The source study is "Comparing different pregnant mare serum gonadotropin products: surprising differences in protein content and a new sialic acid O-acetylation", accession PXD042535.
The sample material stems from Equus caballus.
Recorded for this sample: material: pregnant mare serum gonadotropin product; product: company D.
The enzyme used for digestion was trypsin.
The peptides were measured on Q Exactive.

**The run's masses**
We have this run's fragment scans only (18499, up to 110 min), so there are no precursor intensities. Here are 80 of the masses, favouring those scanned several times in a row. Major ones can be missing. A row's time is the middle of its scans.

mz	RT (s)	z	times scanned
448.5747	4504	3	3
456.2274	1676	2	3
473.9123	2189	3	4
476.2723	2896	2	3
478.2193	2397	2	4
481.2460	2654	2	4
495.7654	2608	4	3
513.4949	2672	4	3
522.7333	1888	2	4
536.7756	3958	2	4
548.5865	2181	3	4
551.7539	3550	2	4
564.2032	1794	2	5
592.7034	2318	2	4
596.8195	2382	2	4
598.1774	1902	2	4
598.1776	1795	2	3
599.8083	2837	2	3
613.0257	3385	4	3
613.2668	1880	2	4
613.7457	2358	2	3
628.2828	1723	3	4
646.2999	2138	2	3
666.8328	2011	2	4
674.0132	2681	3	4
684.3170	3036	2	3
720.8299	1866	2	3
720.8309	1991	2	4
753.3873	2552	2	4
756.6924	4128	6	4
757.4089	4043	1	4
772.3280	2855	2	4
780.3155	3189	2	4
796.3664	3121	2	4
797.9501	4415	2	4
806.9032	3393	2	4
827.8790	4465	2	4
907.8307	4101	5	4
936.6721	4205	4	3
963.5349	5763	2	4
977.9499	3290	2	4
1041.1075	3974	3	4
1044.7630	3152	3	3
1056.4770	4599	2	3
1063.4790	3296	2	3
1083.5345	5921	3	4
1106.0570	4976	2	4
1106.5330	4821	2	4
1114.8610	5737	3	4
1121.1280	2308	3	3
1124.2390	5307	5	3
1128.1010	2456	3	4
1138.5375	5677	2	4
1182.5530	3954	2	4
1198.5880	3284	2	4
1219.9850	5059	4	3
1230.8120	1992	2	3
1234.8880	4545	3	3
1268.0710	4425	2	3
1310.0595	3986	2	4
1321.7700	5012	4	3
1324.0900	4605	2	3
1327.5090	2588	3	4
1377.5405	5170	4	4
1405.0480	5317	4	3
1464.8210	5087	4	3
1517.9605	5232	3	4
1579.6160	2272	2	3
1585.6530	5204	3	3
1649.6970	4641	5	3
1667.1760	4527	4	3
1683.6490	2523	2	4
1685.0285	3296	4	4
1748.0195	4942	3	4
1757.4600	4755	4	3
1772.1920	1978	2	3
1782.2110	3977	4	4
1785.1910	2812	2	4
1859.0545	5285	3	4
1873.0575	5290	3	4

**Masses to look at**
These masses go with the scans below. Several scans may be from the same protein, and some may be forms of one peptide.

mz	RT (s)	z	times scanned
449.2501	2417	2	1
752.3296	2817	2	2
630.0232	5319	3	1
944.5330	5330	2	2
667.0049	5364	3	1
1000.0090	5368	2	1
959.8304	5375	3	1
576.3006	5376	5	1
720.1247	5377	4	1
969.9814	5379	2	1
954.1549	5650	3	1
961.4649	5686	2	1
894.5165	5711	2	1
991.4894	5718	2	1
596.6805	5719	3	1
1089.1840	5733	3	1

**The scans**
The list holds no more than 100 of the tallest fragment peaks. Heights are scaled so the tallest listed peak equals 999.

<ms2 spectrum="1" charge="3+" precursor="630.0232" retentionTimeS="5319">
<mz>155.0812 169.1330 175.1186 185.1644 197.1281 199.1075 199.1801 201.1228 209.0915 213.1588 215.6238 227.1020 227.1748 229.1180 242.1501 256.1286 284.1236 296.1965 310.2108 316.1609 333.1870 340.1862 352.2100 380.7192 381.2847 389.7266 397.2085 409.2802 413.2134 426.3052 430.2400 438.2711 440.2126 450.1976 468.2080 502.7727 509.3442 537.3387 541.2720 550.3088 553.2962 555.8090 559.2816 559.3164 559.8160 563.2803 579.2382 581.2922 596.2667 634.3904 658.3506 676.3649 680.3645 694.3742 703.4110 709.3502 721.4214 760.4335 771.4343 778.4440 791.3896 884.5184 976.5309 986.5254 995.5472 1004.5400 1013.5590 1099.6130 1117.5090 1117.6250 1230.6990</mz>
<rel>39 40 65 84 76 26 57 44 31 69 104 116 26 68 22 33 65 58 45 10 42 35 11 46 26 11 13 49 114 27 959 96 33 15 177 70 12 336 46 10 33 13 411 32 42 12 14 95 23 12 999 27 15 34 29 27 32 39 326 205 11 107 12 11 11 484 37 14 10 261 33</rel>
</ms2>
Assigned peaks: 175.1186 (y1+), 333.1870 (y3+), 430.2400 (y4+), 215.6238 (y4++), 559.2816 (y5+), 658.3506 (y6+), 771.4343 (y7+), 884.5184 (y8+), 1013.5590 (y9+), 555.8090 (y10++), 676.3649 (y13++), 197.1281 (b2+), 296.1965 (b3+), 409.2802 (b4+), 537.3387 (b5+), 634.3904 (b6+), 721.4214 (b7+), 778.4440 (b8+), 1004.5400 (b10+), 1117.6250 (b11+), 1230.6990 (b12+), 316.1609 (y3-NH3+), 413.2134 (y4-NH3+), 541.2720 (y5-H2O+), 995.5472 (y9-H2O+), 703.4110 (b7-H2O+), 760.4335 (b8-H2O+), 986.5254 (b10-H2O+), 1099.6130 (b11-H2O+), 169.1330 (a2+), 381.2847 (a4+), 509.3442 (a5+), 155.0812 (internal GP), 185.1644 (internal VI-CO), 199.1075 (internal PE-CO), 199.1801 (internal LI-CO), 201.1228 (internal VE-CO), 209.0915 (internal PE-H2O), 213.1588 (internal VI), 227.1020 (internal PE), 227.1748 (internal LI), 229.1180 (internal VE), 242.1501 (internal IQ), 256.1286 (internal PGT), 284.1236 (internal GPE), 310.2108 (internal PVI), 340.1862 (internal PEL), 397.2085 (internal GPEL), 438.2711 (internal PVIQ), 468.2080 (internal PSGPE), 581.2922 (internal PSGPEL)
Leading candidate: VPVIQPSGPELIVEPGTR
Confidence: high
Other contenders: PVVIQPSGPELIVEPGTR, very low
From: Macrophage colony-stimulating factor 1 receptor (CSF1R, A0A9L0S2G1)

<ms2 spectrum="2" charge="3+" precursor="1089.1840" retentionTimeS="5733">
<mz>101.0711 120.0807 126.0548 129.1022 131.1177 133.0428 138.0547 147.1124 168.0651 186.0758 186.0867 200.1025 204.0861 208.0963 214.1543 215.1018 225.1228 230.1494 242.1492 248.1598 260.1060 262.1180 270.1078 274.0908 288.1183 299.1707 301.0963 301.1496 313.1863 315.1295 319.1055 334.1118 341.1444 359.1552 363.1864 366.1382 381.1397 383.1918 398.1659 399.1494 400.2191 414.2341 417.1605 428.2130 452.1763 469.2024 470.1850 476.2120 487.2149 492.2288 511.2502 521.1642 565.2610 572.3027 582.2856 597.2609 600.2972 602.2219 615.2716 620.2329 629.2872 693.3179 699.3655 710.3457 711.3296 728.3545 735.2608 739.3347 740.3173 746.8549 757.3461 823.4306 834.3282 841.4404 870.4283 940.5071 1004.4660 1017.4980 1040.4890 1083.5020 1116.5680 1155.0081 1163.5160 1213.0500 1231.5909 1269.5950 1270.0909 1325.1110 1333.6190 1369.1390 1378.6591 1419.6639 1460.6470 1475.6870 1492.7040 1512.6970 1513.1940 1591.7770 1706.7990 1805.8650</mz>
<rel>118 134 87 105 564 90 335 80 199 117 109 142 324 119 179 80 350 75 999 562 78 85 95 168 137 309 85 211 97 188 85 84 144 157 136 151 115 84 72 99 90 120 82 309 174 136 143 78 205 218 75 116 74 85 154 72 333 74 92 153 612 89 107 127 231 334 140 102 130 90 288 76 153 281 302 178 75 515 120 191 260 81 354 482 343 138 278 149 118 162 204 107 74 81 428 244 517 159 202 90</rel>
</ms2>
Assigned peaks: 147.1124 (y1+), 248.1598 (y2+), 363.1864 (y3+), 492.2288 (y4+), 629.2872 (y5+), 757.3461 (y6+), 870.4283 (y7+), 1017.4980 (y8+), 1116.5680 (y9+), 1231.5909 (y10+), 1378.6591 (y11+), 1492.7040 (y12+), 746.8549 (y12++), 1591.7770 (y13+), 1706.7990 (y14+), 1805.8650 (y15+), 1004.4660 (y17++), 1083.5020 (y19++), 1163.5160 (y20++), 1213.0500 (y21++), 1269.5950 (y22++), 1333.6190 (y23++), 1369.1390 (y24++), 1419.6639 (y25++), 1512.6970 (y27++), 242.1492 (b2+), 299.1707 (b3+), 428.2130 (b4+), 600.2972 (b6+), 728.3545 (b7+), 841.4404 (b8+), 940.5071 (b9+), 129.1022 (y1-H2O+), 230.1494 (y2-H2O+), 739.3347 (y6-H2O+), 740.3173 (y6-NH3+), 1475.6870 (y12-NH3+), 1155.0081 (y20-NH3++), 1325.1110 (y23-NH3++), 225.1228 (b2-NH3+), 511.2502 (b5-H2O+), 582.2856 (b6-H2O+), 710.3457 (b7-H2O+), 711.3296 (b7-NH3+), 823.4306 (b8-H2O+), 214.1543 (a2+), 400.2191 (a4+), 572.3027 (a6+), 186.0867 (internal QG), 200.1025 (internal AQ), 215.1018 (internal DV), 260.1060 (internal VC(cam)), 262.1180 (internal NF), 270.1078 (internal GET-H2O), 288.1183 (internal GET), 301.0963 (internal C(cam)SA-H2O), 301.1496 (internal TAQ), 313.1863 (internal AQI), 315.1295 (internal QGE), 319.1055 (internal C(cam)SA), 359.1552 (internal GETA), 414.2341 (internal TAQI), 417.1605 (internal SDVD), 476.2120 (internal DVNF), 101.0711 (Q immonium), 120.0807 (F immonium), 133.0428 (C(cam) immonium), 1270.0909 (y22++ isotope), 1513.1940 (y27++ isotope)
Leading candidate: IQGETAQIVC(cam)SASDVDVNFDVFLQHEDTK
Confidence: very high
From: Macrophage colony-stimulating factor 1 receptor (CSF1R, A0A9L0S2G1)

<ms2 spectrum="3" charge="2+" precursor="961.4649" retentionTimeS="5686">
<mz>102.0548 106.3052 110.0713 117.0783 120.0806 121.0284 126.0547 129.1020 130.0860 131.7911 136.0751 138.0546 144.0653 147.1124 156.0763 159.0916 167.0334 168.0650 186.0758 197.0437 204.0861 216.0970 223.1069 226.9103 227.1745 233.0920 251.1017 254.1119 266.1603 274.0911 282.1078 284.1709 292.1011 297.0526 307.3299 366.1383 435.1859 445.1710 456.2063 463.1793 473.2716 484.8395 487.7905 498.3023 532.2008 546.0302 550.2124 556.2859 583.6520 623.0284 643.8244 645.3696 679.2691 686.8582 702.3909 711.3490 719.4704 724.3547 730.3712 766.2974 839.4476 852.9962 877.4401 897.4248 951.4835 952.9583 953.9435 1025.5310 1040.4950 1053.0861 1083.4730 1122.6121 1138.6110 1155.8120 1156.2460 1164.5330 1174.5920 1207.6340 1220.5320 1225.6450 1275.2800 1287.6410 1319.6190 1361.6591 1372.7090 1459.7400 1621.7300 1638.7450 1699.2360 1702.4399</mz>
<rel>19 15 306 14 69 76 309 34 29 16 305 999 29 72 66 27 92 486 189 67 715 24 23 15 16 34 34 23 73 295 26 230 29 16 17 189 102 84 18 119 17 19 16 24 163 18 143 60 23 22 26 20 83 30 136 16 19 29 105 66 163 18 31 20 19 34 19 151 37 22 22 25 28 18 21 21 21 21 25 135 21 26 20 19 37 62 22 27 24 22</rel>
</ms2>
Assigned peaks: 147.1124 (y1+), 284.1709 (y2+), 498.3023 (y4+), 645.3696 (y5+), 702.3909 (y6+), 839.4476 (y7+), 1025.5310 (y8+), 1138.6110 (y9+), 1225.6450 (y10+), 1372.7090 (y11+), 686.8582 (y11++), 1459.7400 (y12+), 730.3712 (y12++), 463.1793 (b4+), 550.2124 (b5+), 1083.4730 (b9+), 1220.5320 (b10+), 1638.7450 (b14+), 129.1020 (y1-H2O+), 130.0860 (y1-NH3+), 266.1603 (y2-H2O+), 1207.6340 (y10-H2O+), 897.4248 (y15-NH3++), 282.1078 (b3-H2O+), 445.1710 (b4-H2O+), 532.2008 (b5-H2O+), 679.2691 (b6-H2O+), 766.2974 (b7-H2O+), 1621.7300 (b14-NH3+), 435.1859 (a4+), 110.0713 (H immonium), 120.0806 (F immonium), 136.0751 (Y immonium), 159.0916 (W immonium)
Leading candidate: (pyro)-QTSYSFSLWHGFTIHK
Confidence: very high
From: Macrophage colony-stimulating factor 1 receptor (CSF1R, A0A9L0S2G1)

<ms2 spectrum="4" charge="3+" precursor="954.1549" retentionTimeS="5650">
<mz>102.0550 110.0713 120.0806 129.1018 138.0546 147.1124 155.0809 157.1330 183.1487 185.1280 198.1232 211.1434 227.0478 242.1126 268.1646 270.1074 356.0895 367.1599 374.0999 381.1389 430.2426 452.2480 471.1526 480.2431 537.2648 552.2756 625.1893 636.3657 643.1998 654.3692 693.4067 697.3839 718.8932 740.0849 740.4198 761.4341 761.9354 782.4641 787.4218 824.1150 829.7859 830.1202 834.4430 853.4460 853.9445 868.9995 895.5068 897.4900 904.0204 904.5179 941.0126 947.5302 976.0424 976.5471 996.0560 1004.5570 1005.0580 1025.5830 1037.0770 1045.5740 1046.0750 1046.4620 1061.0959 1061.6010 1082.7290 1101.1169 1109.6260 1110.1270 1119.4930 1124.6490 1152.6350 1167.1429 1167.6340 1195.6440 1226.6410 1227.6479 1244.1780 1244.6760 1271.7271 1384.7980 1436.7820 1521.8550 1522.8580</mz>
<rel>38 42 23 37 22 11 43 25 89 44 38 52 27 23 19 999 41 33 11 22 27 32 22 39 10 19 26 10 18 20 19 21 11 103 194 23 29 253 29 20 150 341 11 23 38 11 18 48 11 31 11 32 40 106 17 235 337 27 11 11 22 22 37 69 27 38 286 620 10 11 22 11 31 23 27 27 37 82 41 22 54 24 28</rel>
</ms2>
Assigned peaks: 147.1124 (y1+), 430.2426 (y3+), 782.4641 (y6+), 897.4900 (y7+), 1025.5830 (y8+), 1124.6490 (y9+), 1271.7271 (y10+), 636.3657 (y10++), 1384.7980 (y11+), 1521.8550 (y12+), 761.4341 (y12++), 904.0204 (y15++), 947.5302 (y16++), 976.0424 (y17++), 1004.5570 (y18++), 1061.0959 (y19++), 1109.6260 (y20++), 1167.1429 (y21++), 1195.6440 (y22++), 1244.1780 (y23++), 829.7859 (y23+++), 374.0999 (b3+), 471.1526 (b4+), 643.1998 (b6+), 129.1018 (y1-H2O+), 895.5068 (y15-NH3++), 996.0560 (y18-NH3++), 1101.1169 (y20-NH3++), 227.0478 (b2-H2O+), 356.0895 (b3-H2O+), 625.1893 (b6-H2O+), 268.1646 (internal PLG), 270.1074 (internal PGD), 367.1599 (internal PGDP), 480.2431 (internal PGDPL), 537.2648 (internal PGDPLG), 102.0550 (E immonium), 110.0713 (H immonium), 120.0806 (F immonium), 761.9354 (y12++ isotope), 830.1202 (y23+++ isotope), 1005.0580 (y18++ isotope), 1061.6010 (y19++ isotope), 1110.1270 (y20++ isotope), 1244.6760 (y23++ isotope), 1522.8580 (y12+ isotope)
Leading candidate: C(pyrocam)TEPGDPLGGSATIHLFVKDPVRPWK
Confidence: moderate
From: Macrophage colony-stimulating factor 1 receptor (CSF1R, A0A9L0S2G1), if the peptide is right

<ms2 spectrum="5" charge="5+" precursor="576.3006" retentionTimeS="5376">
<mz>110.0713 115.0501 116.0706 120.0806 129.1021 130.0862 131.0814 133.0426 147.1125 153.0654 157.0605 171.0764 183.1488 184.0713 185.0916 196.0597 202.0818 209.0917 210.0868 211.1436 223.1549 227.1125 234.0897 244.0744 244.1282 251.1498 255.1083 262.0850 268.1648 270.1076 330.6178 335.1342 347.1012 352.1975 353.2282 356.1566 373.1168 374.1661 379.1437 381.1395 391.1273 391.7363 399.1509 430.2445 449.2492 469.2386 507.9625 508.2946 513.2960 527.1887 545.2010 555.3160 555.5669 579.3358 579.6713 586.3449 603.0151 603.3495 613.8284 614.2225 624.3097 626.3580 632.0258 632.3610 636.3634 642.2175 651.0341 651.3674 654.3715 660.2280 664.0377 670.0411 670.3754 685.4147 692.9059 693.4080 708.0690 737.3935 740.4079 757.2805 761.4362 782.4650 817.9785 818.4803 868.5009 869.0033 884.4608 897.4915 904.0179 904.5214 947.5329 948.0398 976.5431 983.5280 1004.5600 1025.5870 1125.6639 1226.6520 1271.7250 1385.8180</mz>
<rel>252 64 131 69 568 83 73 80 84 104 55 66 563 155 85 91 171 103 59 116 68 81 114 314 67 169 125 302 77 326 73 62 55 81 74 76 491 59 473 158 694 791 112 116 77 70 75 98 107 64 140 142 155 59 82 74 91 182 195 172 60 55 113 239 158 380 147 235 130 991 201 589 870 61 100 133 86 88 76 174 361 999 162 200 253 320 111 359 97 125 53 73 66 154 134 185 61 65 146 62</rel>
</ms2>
Assigned peaks: 147.1125 (y1+), 430.2445 (y3+), 586.3449 (y4+), 685.4147 (y5+), 782.4650 (y6+), 391.7363 (y6++), 897.4915 (y7+), 449.2492 (y7++), 1025.5870 (y8+), 513.2960 (y8++), 1271.7250 (y10+), 636.3634 (y10++), 692.9059 (y11++), 761.4362 (y12++), 507.9625 (y12+++), 817.9785 (y13++), 868.5009 (y14++), 579.3358 (y14+++), 904.0179 (y15++), 603.0151 (y15+++), 947.5329 (y16++), 632.0258 (y16+++), 651.0341 (y17+++), 1004.5600 (y18++), 670.0411 (y18+++), 262.0850 (b2+), 391.1273 (b3+), 545.2010 (b5+), 660.2280 (b6+), 757.2805 (b7+), 129.1021 (y1-H2O+), 130.0862 (y1-NH3+), 244.0744 (b2-H2O+), 373.1168 (b3-H2O+), 527.1887 (b5-H2O+), 642.2175 (b6-H2O+), 133.0426 (a1+), 234.0897 (a2+), 115.0501 (internal GG), 183.1488 (internal PL-CO), 184.0713 (internal GGS-H2O), 202.0818 (internal GGS), 211.1436 (internal PL), 223.1549 (internal IH-CO), 244.1282 (internal KD), 251.1498 (internal IH), 268.1648 (internal PLG), 270.1076 (internal PGD), 352.1975 (internal TIH), 353.2282 (internal PVR), 399.1509 (internal EPGD), 110.0713 (H immonium), 120.0806 (F immonium), 508.2946 (y12+++ isotope), 579.6713 (y14+++ isotope), 603.3495 (y15+++ isotope), 632.3610 (y16+++ isotope), 651.3674 (y17+++ isotope), 670.3754 (y18+++ isotope), 693.4080 (y11++ isotope), 818.4803 (y13++ isotope), 869.0033 (y14++ isotope), 904.5214 (y15++ isotope), 948.0398 (y16++ isotope)
Leading candidate: C(cam)TEPGDPLGGSATIHLFVKDPVRPWK
Confidence: very high
From: Macrophage colony-stimulating factor 1 receptor (CSF1R, A0A9L0S2G1)

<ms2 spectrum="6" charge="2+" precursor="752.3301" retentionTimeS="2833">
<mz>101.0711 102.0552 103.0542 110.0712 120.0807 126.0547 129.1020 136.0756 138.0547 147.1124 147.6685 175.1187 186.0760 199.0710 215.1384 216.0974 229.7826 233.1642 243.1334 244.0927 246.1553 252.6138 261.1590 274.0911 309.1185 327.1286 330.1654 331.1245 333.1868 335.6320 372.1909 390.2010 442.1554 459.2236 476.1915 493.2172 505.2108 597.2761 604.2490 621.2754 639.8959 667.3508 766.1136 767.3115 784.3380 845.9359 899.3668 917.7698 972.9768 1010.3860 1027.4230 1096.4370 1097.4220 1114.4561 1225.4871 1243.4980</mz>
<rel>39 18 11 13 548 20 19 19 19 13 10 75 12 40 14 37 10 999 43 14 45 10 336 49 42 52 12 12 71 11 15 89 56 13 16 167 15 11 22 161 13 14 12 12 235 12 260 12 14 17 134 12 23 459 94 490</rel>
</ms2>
Assigned peaks: 175.1187 (y1+), 246.1553 (y2+), 333.1868 (y3+), 493.2172 (y4+), 621.2754 (y5+), 784.3380 (y6+), 899.3668 (y7+), 1027.4230 (y8+), 1114.4561 (y9+), 1243.4980 (y10+), 261.1590 (b2+), 390.2010 (b3+), 476.1915 (y4-NH3+), 604.2490 (y5-NH3+), 767.3115 (y6-NH3+), 505.2108 (y8-H2O++), 1096.4370 (y9-H2O+), 1097.4220 (y9-NH3+), 1225.4871 (y10-H2O+), 372.1909 (b3-H2O+), 459.2236 (b4-H2O+), 233.1642 (a2+), 215.1384 (internal IE-CO), 216.0974 (internal SQ), 243.1334 (internal IE), 244.0927 (internal QD), 330.1654 (internal IES), 331.1245 (internal SQD), 101.0711 (Q immonium), 102.0552 (E immonium), 120.0807 (F immonium), 136.0756 (Y immonium)
Leading candidate: FIESQDYQC(cam)SAR
Confidence: very high
From: Macrophage colony-stimulating factor 1 receptor (CSF1R, A0A9L0S2G1)

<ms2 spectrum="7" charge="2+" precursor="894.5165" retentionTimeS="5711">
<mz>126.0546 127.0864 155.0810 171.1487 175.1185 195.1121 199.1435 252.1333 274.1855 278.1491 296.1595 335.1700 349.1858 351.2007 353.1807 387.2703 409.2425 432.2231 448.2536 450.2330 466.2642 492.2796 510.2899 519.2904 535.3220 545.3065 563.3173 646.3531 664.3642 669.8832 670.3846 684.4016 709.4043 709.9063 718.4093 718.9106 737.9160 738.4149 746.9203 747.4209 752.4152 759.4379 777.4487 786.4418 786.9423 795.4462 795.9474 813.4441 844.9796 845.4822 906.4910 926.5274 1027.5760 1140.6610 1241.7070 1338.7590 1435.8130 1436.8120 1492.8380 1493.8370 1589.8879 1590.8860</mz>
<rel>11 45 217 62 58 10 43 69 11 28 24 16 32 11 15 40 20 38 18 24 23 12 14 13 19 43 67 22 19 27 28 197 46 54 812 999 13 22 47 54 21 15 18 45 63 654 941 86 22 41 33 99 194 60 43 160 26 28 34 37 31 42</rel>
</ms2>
Assigned peaks: 175.1185 (y1+), 274.1855 (y2+), 387.2703 (y3+), 684.4016 (y6+), 813.4441 (y7+), 926.5274 (y8+), 1027.5760 (y9+), 1140.6610 (y10+), 1241.7070 (y11+), 1338.7590 (y12+), 669.8832 (y12++), 1435.8130 (y13+), 718.4093 (y13++), 1492.8380 (y14+), 746.9203 (y14++), 1589.8879 (y15+), 795.4462 (y15++), 844.9796 (y16++), 199.1435 (b2+), 709.4043 (y13-H2O++), 737.9160 (y14-H2O++), 786.4418 (y15-H2O++), 171.1487 (a2+), 127.0864 (internal PG-CO), 155.0810 (internal PG), 195.1121 (internal PP), 252.1333 (internal PGP), 278.1491 (internal PPT-H2O), 296.1595 (internal PPT), 349.1858 (internal PGPP), 351.2007 (internal VPGP), 353.1807 (internal GPPT), 409.2425 (internal PPTL), 450.2330 (internal PGPPT), 510.2899 (internal PPTLT), 563.3173 (internal PGPPTL), 670.3846 (y12++ isotope), 709.9063 (y13-H2O++ isotope), 718.9106 (y13++ isotope), 738.4149 (y14-H2O++ isotope), 747.4209 (y14++ isotope), 786.9423 (y15-H2O++ isotope), 795.9474 (y15++ isotope), 845.4822 (y16++ isotope), 1436.8120 (y13+ isotope), 1493.8370 (y14+ isotope), 1590.8860 (y15+ isotope)
Leading candidate: VVPGPPTLTLEPAELVR
Confidence: very high
From: Macrophage colony-stimulating factor 1 receptor (CSF1R, A0A9L0S2G1)

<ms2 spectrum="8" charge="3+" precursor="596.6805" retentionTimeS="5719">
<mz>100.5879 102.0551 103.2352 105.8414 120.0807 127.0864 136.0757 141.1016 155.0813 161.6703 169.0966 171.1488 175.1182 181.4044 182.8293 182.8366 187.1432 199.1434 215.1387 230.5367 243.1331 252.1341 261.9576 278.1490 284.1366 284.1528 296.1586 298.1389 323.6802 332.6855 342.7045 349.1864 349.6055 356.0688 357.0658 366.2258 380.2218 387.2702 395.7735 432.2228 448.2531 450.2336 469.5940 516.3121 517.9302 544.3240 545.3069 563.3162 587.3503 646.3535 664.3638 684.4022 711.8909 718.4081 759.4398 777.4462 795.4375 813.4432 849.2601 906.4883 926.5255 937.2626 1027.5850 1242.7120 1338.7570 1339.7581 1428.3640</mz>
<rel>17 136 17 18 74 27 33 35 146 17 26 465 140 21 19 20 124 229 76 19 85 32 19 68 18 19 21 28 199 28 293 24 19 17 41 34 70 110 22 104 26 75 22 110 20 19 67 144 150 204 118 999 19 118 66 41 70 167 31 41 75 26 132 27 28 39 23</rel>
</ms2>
The same neutral mass as scan 7, at another charge and at about the same time. Shared peaks include that scan's b2+, y1+, y3+, y6+, y7+, y8+, y12+ and y13++.
Assigned peaks: 175.1182 (y1+), 387.2702 (y3+), 516.3121 (y4+), 587.3503 (y5+), 684.4022 (y6+), 342.7045 (y6++), 813.4432 (y7+), 926.5255 (y8+), 1338.7570 (y12+), 718.4081 (y13++), 199.1434 (b2+), 171.1488 (a2+), 127.0864 (internal PG-CO), 141.1016 (internal PA-CO), 155.0813 (internal PG), 169.0966 (internal PA), 187.1432 (internal TL-CO), 215.1387 (internal TL), 243.1331 (internal LE), 252.1341 (internal PGP), 278.1490 (internal PPT-H2O), 296.1586 (internal PPT), 298.1389 (internal EPA), 349.1864 (internal PGPP), 450.2336 (internal PGPPT), 563.3162 (internal PGPPTL), 102.0551 (E immonium), 1339.7581 (y12+ isotope)
Leading candidate: VVPGPPTLTLEPAELVR
Confidence: very high
From: Macrophage colony-stimulating factor 1 receptor (CSF1R, A0A9L0S2G1)

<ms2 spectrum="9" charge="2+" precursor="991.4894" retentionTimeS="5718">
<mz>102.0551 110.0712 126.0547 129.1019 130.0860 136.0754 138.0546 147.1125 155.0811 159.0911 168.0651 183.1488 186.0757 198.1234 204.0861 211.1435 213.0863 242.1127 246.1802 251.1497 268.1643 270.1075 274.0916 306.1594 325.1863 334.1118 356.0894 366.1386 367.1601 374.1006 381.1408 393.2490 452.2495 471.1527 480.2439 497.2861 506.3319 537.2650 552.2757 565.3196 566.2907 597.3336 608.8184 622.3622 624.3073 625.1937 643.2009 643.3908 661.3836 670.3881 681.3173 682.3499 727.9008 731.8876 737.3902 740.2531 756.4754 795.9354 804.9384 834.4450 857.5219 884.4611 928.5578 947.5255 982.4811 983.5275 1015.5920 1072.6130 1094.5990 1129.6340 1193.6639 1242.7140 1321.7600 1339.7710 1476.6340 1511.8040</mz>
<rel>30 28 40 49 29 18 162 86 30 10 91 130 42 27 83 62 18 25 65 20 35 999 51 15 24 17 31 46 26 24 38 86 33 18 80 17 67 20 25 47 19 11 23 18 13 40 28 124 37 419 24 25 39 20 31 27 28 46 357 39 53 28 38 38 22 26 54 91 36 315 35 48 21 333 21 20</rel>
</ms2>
Assigned peaks: 147.1125 (y1+), 246.1802 (y2+), 393.2490 (y3+), 506.3319 (y4+), 643.3908 (y5+), 756.4754 (y6+), 857.5219 (y7+), 928.5578 (y8+), 1015.5920 (y9+), 1072.6130 (y10+), 1129.6340 (y11+), 565.3196 (y11++), 1242.7140 (y12+), 1339.7710 (y13+), 670.3881 (y13++), 727.9008 (y14++), 1511.8040 (y15+), 804.9384 (y16++), 374.1006 (b3+), 471.1527 (b4+), 643.2009 (b6+), 740.2531 (b7+), 1476.6340 (b15+), 129.1019 (y1-H2O+), 130.0860 (y1-NH3+), 1321.7600 (y13-H2O+), 661.3836 (y13-H2O++), 795.9354 (y16-H2O++), 356.0894 (b3-H2O+), 625.1937 (b6-H2O+), 982.4811 (precursor-H2O++), 155.0811 (internal PG), 183.1488 (internal PL-CO), 211.1435 (internal PL), 213.0863 (internal DP), 251.1497 (internal IH), 268.1643 (internal PLG), 270.1075 (internal PGD), 325.1863 (internal PLGG), 367.1601 (internal PGDP), 480.2439 (internal PGDPL), 497.2861 (internal HLFV), 537.2650 (internal PGDPLG), 102.0551 (E immonium), 110.0712 (H immonium)
Leading candidate: C(pyrocam)TEPGDPLGGSATIHLFVK
Confidence: moderate
From: Macrophage colony-stimulating factor 1 receptor (CSF1R, A0A9L0S2G1), if the peptide is right

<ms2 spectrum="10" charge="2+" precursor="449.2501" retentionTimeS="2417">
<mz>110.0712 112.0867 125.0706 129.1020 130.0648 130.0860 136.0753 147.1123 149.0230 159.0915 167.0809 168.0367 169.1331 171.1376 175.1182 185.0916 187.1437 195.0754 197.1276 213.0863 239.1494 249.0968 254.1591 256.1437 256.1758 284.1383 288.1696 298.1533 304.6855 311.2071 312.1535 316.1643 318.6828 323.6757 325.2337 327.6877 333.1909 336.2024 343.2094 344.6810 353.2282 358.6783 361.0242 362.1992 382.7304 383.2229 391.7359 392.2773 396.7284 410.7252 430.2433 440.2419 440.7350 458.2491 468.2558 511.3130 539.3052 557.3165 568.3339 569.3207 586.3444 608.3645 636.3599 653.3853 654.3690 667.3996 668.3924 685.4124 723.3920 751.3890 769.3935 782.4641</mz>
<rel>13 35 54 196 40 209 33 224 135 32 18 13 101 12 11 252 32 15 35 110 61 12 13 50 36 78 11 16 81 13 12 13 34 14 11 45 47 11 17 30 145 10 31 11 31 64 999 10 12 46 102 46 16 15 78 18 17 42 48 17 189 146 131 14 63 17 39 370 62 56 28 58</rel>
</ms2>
Against scan 5, this peptide measures about 1979.98 Da lighter. Shared peaks include that scan's y1+, y3+, y4+, y5+, y6+ and y6++.
Assigned peaks: 147.1123 (y1+), 333.1909 (y2+), 430.2433 (y3+), 586.3444 (y4+), 685.4124 (y5+), 343.2094 (y5++), 782.4641 (y6+), 391.7359 (y6++), 213.0863 (b2+), 312.1535 (b3+), 468.2558 (b4+), 751.3890 (b6+), 129.1020 (y1-H2O+), 130.0860 (y1-NH3+), 316.1643 (y2-NH3+), 568.3339 (y4-H2O+), 569.3207 (y4-NH3+), 668.3924 (y5-NH3+), 383.2229 (y6-NH3++), 195.0754 (b2-H2O+), 185.0916 (a2+), 723.3920 (a6+), 440.2419 (precursor-H2O++), 440.7350 (precursor-NH3++), 169.1331 (internal PV-CO), 197.1276 (internal PV), 254.1591 (internal RP), 256.1437 (internal PW-CO), 256.1758 (internal VR), 284.1383 (internal PW), 353.2282 (internal PVR), 539.3052 (internal VRPW), 636.3599 (internal PVRPW), 112.0867 (R-NH3 immonium), 159.0915 (W immonium)
Leading candidate: DPVRPWK
Confidence: very high
From: Macrophage colony-stimulating factor 1 receptor (CSF1R, A0A9L0S2G1)

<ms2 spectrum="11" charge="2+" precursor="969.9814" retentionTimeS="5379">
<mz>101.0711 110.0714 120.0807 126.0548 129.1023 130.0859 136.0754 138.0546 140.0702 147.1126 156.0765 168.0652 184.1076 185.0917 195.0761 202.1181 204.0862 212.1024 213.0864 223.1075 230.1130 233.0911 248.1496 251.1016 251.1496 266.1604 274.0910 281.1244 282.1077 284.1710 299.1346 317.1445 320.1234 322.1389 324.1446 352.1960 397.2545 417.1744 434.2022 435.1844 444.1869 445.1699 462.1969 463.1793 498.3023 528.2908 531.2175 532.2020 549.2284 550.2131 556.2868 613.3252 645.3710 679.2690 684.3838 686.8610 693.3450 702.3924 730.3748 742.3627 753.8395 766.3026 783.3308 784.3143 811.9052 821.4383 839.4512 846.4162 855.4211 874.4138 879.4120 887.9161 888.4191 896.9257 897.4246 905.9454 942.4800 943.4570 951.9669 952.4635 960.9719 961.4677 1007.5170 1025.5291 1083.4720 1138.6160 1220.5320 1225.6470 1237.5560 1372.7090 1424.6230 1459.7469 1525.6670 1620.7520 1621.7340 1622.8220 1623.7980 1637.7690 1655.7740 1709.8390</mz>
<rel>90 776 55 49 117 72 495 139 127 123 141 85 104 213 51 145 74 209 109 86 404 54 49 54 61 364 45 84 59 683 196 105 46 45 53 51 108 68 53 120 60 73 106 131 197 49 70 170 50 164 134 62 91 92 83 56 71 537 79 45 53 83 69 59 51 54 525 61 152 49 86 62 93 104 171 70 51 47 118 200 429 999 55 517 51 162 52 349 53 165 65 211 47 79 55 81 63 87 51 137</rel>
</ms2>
Compared with scan 3, the neutral mass is about 17.03 Da heavier. Shared peaks include that scan's y7+, y8+, y9+, y10+, y11+, y11++, y12+ and y12++. Moved by the same mass: scan 3's b10+ to 1237.5560, b14+ to 1655.7740.
Assigned peaks: 147.1126 (y1+), 284.1710 (y2+), 397.2545 (y3+), 498.3023 (y4+), 645.3710 (y5+), 702.3924 (y6+), 839.4512 (y7+), 1025.5291 (y8+), 1138.6160 (y9+), 1225.6470 (y10+), 613.3252 (y10++), 1372.7090 (y11+), 686.8610 (y11++), 1459.7469 (y12+), 730.3748 (y12++), 1622.8220 (y13+), 811.9052 (y13++), 1709.8390 (y14+), 855.4211 (y14++), 905.9454 (y15++), 230.1130 (b2+), 317.1445 (b3+), 1237.5560 (b10+), 1655.7740 (b14+), 896.9257 (b15++), 129.1023 (y1-H2O+), 130.0859 (y1-NH3+), 266.1604 (y2-H2O+), 684.3838 (y6-H2O+), 821.4383 (y7-H2O+), 1007.5170 (y8-H2O+), 846.4162 (y14-H2O++), 897.4246 (y15-NH3++), 212.1024 (b2-H2O+), 213.0864 (b2-NH3+), 299.1346 (b3-H2O+), 462.1969 (b4-H2O+), 463.1793 (b4-NH3+), 549.2284 (b5-H2O+), 550.2131 (b5-NH3+), 783.3308 (b7-H2O+), 784.3143 (b7-NH3+), 1083.4720 (b9-NH3+), 1220.5320 (b10-NH3+), 1424.6230 (b12-NH3+), 1525.6670 (b13-NH3+), 1637.7690 (b14-H2O+), 887.9161 (b15-H2O++), 888.4191 (b15-NH3++), 101.0711 (a1+), 202.1181 (a2+), 960.9719 (precursor-H2O++), 961.4677 (precursor-NH3++), 223.1075 (internal SY-CO), 233.0911 (internal SY-H2O), 251.1016 (internal SY), 251.1496 (internal IH), 322.1389 (internal SFS), 324.1446 (internal WH), 352.1960 (internal TIH), 110.0714 (H immonium), 120.0807 (F immonium), 136.0754 (Y immonium)
Leading candidate: QTSYSFSLWHGFTIHK
Confidence: very high
From: Macrophage colony-stimulating factor 1 receptor (CSF1R, A0A9L0S2G1)

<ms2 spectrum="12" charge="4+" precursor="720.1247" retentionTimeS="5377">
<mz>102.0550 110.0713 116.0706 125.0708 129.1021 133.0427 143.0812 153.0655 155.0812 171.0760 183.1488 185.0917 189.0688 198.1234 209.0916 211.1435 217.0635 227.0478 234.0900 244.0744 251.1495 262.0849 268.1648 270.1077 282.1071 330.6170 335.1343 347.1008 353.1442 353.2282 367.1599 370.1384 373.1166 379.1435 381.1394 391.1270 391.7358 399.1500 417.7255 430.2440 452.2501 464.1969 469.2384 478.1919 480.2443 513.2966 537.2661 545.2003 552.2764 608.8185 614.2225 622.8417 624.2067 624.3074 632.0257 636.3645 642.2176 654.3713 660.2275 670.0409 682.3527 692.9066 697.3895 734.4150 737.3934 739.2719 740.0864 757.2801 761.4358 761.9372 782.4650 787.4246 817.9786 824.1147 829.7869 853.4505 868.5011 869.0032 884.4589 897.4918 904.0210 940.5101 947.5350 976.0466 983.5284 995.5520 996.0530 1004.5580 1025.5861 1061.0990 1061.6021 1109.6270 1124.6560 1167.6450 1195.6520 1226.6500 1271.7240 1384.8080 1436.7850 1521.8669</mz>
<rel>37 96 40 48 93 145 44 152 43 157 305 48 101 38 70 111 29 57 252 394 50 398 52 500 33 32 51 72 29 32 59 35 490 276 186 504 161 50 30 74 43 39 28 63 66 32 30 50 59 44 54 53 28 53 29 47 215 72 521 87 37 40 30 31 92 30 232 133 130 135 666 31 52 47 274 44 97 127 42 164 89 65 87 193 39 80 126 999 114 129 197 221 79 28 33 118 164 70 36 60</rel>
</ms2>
The same neutral mass as scan 5, at another charge and at about the same time. The peaks in common include scan 5's y12++, y13++, y14++, y15++, y16++, y16+++, y18++ and y18+++.
Assigned peaks: 430.2440 (y3+), 782.4650 (y6+), 391.7358 (y6++), 897.4918 (y7+), 1025.5861 (y8+), 513.2966 (y8++), 1124.6560 (y9+), 1271.7240 (y10+), 636.3645 (y10++), 1384.8080 (y11+), 692.9066 (y11++), 1521.8669 (y12+), 761.4358 (y12++), 817.9786 (y13++), 868.5011 (y14++), 904.0210 (y15++), 947.5350 (y16++), 632.0257 (y16+++), 976.0466 (y17++), 1004.5580 (y18++), 670.0409 (y18+++), 1061.0990 (y19++), 1109.6270 (y20++), 740.0864 (y20+++), 1195.6520 (y22++), 829.7869 (y23+++), 262.0849 (b2+), 391.1270 (b3+), 545.2003 (b5+), 660.2275 (b6+), 757.2801 (b7+), 129.1021 (y1-H2O+), 995.5520 (y18-H2O++), 996.0530 (y18-NH3++), 244.0744 (b2-H2O+), 373.1166 (b3-H2O+), 642.2176 (b6-H2O+), 739.2719 (b7-H2O+), 133.0427 (a1+), 234.0900 (a2+), 155.0812 (internal PG), 183.1488 (internal PL-CO), 211.1435 (internal PL), 251.1495 (internal IH), 268.1648 (internal PLG), 270.1077 (internal PGD), 353.2282 (internal PVR), 367.1599 (internal PGDP), 399.1500 (internal EPGD), 480.2443 (internal PGDPL), 537.2661 (internal PGDPLG), 102.0550 (E immonium), 110.0713 (H immonium), 761.9372 (y12++ isotope), 869.0032 (y14++ isotope), 1061.6021 (y19++ isotope)
Leading candidate: C(cam)TEPGDPLGGSATIHLFVKDPVRPWK
Confidence: very high
From: Macrophage colony-stimulating factor 1 receptor (CSF1R, A0A9L0S2G1)

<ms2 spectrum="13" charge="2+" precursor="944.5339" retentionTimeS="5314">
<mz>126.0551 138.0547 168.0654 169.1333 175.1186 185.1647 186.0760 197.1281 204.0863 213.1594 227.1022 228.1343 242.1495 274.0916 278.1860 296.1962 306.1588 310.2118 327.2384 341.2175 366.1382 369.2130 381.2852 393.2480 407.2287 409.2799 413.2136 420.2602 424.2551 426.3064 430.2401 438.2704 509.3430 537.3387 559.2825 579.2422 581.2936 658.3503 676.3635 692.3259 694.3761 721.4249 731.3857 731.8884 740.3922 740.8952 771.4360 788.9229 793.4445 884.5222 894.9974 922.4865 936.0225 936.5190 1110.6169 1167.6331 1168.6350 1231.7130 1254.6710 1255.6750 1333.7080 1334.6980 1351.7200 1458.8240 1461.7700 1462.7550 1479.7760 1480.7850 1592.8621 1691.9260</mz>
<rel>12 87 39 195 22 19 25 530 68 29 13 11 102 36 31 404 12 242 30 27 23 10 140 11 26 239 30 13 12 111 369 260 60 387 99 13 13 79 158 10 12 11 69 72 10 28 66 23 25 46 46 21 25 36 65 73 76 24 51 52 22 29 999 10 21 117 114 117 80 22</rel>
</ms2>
The same neutral mass as scan 1, in a different charge state and at about the same time. Recurring here: that scan's b7+, y1+, y4+, y5+, y6+, y7+, y8+ and y13++.
Assigned peaks: 175.1186 (y1+), 430.2401 (y4+), 559.2825 (y5+), 658.3503 (y6+), 771.4360 (y7+), 884.5222 (y8+), 1110.6169 (y10+), 1167.6331 (y11+), 1254.6710 (y12+), 1351.7200 (y13+), 676.3635 (y13++), 1479.7760 (y14+), 740.3922 (y14++), 1592.8621 (y15+), 1691.9260 (y16+), 894.9974 (y17++), 197.1281 (b2+), 296.1962 (b3+), 409.2799 (b4+), 537.3387 (b5+), 721.4249 (b7+), 1458.8240 (b14+), 413.2136 (y4-NH3+), 1333.7080 (y13-H2O+), 1334.6980 (y13-NH3+), 1461.7700 (y14-H2O+), 1462.7550 (y14-NH3+), 731.3857 (y14-H2O++), 278.1860 (b3-H2O+), 169.1333 (a2+), 381.2852 (a4+), 509.3430 (a5+), 936.0225 (precursor-NH3++), 185.1647 (internal VI-CO), 213.1594 (internal VI), 227.1022 (internal PE), 242.1495 (internal IQ), 310.2118 (internal PVI), 341.2175 (internal VIQ), 438.2704 (internal PVIQ), 581.2936 (internal PSGPEL), 731.8884 (y14-H2O++ isotope), 936.5190 (precursor-NH3++ isotope), 1168.6350 (y11+ isotope), 1255.6750 (y12+ isotope), 1480.7850 (y14+ isotope)
Leading candidate: VPVIQPSGPELIVEPGTR
Confidence: very high
From: Macrophage colony-stimulating factor 1 receptor (CSF1R, A0A9L0S2G1)

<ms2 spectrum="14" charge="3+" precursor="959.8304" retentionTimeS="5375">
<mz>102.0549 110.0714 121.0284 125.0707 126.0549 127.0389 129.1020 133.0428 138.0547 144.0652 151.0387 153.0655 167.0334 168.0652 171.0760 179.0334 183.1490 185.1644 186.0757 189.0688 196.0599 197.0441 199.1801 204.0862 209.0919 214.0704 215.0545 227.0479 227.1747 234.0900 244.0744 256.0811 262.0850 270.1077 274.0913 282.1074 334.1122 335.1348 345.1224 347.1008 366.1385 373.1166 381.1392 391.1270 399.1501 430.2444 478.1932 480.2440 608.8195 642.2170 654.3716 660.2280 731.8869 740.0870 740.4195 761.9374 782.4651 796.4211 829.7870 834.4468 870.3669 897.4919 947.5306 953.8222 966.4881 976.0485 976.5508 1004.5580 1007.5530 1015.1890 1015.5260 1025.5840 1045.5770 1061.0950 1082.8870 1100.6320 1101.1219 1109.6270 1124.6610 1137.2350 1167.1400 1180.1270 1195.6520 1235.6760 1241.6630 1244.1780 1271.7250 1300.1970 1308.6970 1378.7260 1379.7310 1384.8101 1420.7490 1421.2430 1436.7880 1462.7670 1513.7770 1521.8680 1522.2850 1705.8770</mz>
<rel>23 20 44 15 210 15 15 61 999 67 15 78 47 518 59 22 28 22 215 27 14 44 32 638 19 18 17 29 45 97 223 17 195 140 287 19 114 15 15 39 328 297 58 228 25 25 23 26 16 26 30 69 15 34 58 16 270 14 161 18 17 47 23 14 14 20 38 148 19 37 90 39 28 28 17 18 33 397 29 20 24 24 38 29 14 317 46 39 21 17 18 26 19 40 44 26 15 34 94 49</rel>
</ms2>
Same neutral mass as scan 12, at another charge and at about the same time. Shared peaks include that scan's y12+, y16++, y17++, y18++, y19++, y20++, y22++ and y23+++.
Assigned peaks: 430.2444 (y3+), 782.4651 (y6+), 897.4919 (y7+), 1025.5840 (y8+), 1124.6610 (y9+), 1271.7250 (y10+), 1384.8101 (y11+), 1521.8680 (y12+), 947.5306 (y16++), 976.0485 (y17++), 1004.5580 (y18++), 1061.0950 (y19++), 1109.6270 (y20++), 1167.1400 (y21++), 1195.6520 (y22++), 1244.1780 (y23++), 829.7870 (y23+++), 1308.6970 (y24++), 262.0850 (b2+), 391.1270 (b3+), 660.2280 (b6+), 870.3669 (b8+), 129.1020 (y1-H2O+), 1101.1219 (y20-NH3++), 244.0744 (b2-H2O+), 373.1166 (b3-H2O+), 642.2170 (b6-H2O+), 133.0428 (a1+), 234.0900 (a2+), 953.8222 (precursor-H2O+++), 270.1077 (internal PGD), 399.1501 (internal EPGD), 480.2440 (internal PGDPL), 102.0549 (E immonium), 110.0714 (H immonium), 976.5508 (y17++ isotope)
Leading candidate: C(cam)TEPGDPLGGSATIHLFVKDPVRPWK
Confidence: very high
From: Macrophage colony-stimulating factor 1 receptor (CSF1R, A0A9L0S2G1)

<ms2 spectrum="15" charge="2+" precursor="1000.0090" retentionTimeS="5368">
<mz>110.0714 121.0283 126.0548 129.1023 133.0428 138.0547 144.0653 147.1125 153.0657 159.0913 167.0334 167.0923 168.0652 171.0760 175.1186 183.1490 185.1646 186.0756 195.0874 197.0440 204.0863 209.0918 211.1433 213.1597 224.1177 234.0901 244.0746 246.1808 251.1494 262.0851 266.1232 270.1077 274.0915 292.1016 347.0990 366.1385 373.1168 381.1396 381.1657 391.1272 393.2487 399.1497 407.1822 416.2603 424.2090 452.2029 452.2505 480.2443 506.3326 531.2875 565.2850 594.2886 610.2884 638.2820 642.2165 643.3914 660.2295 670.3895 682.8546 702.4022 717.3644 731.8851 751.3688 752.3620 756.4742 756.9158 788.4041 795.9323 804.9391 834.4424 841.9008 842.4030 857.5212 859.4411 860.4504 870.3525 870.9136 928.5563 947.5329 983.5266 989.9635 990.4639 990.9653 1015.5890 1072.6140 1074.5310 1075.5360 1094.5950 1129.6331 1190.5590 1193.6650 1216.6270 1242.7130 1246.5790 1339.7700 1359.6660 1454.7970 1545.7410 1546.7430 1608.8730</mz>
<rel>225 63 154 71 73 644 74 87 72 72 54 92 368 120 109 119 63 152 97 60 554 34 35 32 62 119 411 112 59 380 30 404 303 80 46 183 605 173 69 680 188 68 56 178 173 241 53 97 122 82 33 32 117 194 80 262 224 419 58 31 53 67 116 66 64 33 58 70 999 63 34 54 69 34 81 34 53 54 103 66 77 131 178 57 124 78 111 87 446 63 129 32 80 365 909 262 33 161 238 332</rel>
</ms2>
Relative to scan 5, this peptide measures about 878.46 Da lighter. Shared peaks include scan 5's b2+, b3+, b6+ and y1+.
Assigned peaks: 147.1125 (y1+), 246.1808 (y2+), 393.2487 (y3+), 506.3326 (y4+), 643.3914 (y5+), 756.4742 (y6+), 857.5212 (y7+), 928.5563 (y8+), 1015.5890 (y9+), 1072.6140 (y10+), 1129.6331 (y11+), 1242.7130 (y12+), 1339.7700 (y13+), 670.3895 (y13++), 1454.7970 (y14+), 1608.8730 (y16+), 804.9391 (y16++), 262.0851 (b2+), 391.1272 (b3+), 660.2295 (b6+), 129.1023 (y1-H2O+), 795.9323 (y16-H2O++), 860.4504 (y17-H2O++), 244.0746 (b2-H2O+), 373.1168 (b3-H2O+), 642.2165 (b6-H2O+), 133.0428 (a1+), 234.0901 (a2+), 183.1490 (internal PL-CO), 211.1433 (internal PL), 251.1494 (internal IH), 270.1077 (internal PGD), 399.1497 (internal EPGD), 480.2443 (internal PGDPL), 110.0714 (H immonium)
Leading candidate: C(cam)TEPGDPLGGSATIHLFVK
Confidence: high
From: Macrophage colony-stimulating factor 1 receptor (CSF1R, A0A9L0S2G1)
Looks chimeric with: WAGHWLGDNTAAWDQLR [z=2] - 175.1186 (y1+), 416.2603 (y3+), 452.2029 (b4+), 531.2875 (y4+), 638.2820 (b5+), 717.3644 (y5+), 751.3688 (b6+), 788.4041 (y6+), 859.4411 (y7+), 1074.5310 (y9+), 1246.5790 (y11+), 1359.6660 (y12+), 1545.7410 (y13+)

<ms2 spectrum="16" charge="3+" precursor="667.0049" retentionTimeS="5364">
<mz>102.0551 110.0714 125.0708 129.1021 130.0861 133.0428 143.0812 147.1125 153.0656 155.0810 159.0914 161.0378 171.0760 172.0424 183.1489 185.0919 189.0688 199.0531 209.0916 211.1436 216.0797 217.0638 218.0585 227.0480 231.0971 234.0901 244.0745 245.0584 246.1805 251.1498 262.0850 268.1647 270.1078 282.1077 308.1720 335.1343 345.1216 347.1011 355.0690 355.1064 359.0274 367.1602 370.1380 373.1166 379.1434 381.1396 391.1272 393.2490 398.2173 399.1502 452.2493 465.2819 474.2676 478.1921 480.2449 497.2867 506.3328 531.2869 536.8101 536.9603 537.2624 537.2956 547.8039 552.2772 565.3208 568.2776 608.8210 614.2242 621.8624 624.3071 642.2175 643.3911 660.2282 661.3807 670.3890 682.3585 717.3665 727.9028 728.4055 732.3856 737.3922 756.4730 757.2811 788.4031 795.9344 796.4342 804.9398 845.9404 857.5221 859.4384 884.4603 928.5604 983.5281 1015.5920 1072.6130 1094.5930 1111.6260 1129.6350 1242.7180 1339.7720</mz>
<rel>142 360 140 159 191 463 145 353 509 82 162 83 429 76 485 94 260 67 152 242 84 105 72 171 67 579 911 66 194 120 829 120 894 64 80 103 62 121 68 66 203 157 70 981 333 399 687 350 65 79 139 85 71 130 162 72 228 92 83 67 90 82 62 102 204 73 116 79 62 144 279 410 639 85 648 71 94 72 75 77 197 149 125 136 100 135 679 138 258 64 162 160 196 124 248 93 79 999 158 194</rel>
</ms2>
Same neutral mass as scan 15, at another charge and at about the same time. The peaks in common include scan 15's y8+, y9+, y10+, y11+, y12+, y13+, y13++ and y16++.
Assigned peaks: 147.1125 (y1+), 246.1805 (y2+), 393.2490 (y3+), 506.3328 (y4+), 643.3911 (y5+), 756.4730 (y6+), 857.5221 (y7+), 928.5604 (y8+), 1015.5920 (y9+), 1072.6130 (y10+), 536.8101 (y10++), 1129.6350 (y11+), 565.3208 (y11++), 1242.7180 (y12+), 621.8624 (y12++), 1339.7720 (y13+), 670.3890 (y13++), 727.9028 (y14++), 804.9398 (y16++), 536.9603 (y16+++), 262.0850 (b2+), 391.1272 (b3+), 660.2282 (b6+), 757.2811 (b7+), 129.1021 (y1-H2O+), 130.0861 (y1-NH3+), 1111.6260 (y11-H2O+), 661.3807 (y13-H2O++), 795.9344 (y16-H2O++), 244.0745 (b2-H2O+), 373.1166 (b3-H2O+), 642.2175 (b6-H2O+), 133.0428 (a1+), 234.0901 (a2+), 155.0810 (internal PG), 183.1489 (internal PL-CO), 211.1436 (internal PL), 231.0971 (internal TE), 251.1498 (internal IH), 268.1647 (internal PLG), 270.1078 (internal PGD), 367.1602 (internal PGDP), 398.2173 (internal HLF), 399.1502 (internal EPGD), 465.2819 (internal TIHL), 480.2449 (internal PGDPL), 497.2867 (internal HLFV), 537.2624 (internal PGDPLG), 102.0551 (E immonium), 110.0714 (H immonium), 537.2956 (y16+++ isotope), 728.4055 (y14++ isotope), 796.4342 (y16-H2O++ isotope)
Leading candidate: C(cam)TEPGDPLGGSATIHLFVK
Confidence: very high
From: Macrophage colony-stimulating factor 1 receptor (CSF1R, A0A9L0S2G1)

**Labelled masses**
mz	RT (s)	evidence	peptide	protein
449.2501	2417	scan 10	DPVRPWK	CSF1R
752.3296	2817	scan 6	FIESQDYQC(cam)SAR	CSF1R
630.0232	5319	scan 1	VPVIQPSGPELIVEPGTR	CSF1R
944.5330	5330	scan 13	VPVIQPSGPELIVEPGTR	CSF1R
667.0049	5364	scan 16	C(cam)TEPGDPLGGSATIHLFVK	CSF1R
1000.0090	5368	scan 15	C(cam)TEPGDPLGGSATIHLFVK	CSF1R
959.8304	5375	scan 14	C(cam)TEPGDPLGGSATIHLFVKDPVRPWK	CSF1R
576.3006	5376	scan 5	C(cam)TEPGDPLGGSATIHLFVKDPVRPWK	CSF1R
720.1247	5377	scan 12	C(cam)TEPGDPLGGSATIHLFVKDPVRPWK	CSF1R
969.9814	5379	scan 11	QTSYSFSLWHGFTIHK	CSF1R
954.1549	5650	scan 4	C(pyrocam)TEPGDPLGGSATIHLFVKDPVRPWK (uncertain)	CSF1R, if the peptide is right
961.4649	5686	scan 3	(pyro)-QTSYSFSLWHGFTIHK	CSF1R
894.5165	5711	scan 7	VVPGPPTLTLEPAELVR	CSF1R
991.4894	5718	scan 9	C(pyrocam)TEPGDPLGGSATIHLFVK (uncertain)	CSF1R, if the peptide is right
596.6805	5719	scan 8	VVPGPPTLTLEPAELVR	CSF1R
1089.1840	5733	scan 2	IQGETAQIVC(cam)SASDVDVNFDVFLQHEDTK	CSF1R

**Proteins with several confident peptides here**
- Scans 1, 2, 3, 5, 6, 7, 8, 10, 11, 12, 13, 14, 15 and 16: 8 peptides of Macrophage colony-stimulating factor 1 receptor (CSF1R, A0A9L0S2G1). These scans cover residues 20-37, 84-109, 151-166, 169-180 and 198-243 of its 968 residues. Scans 4 and 9 may belong here too.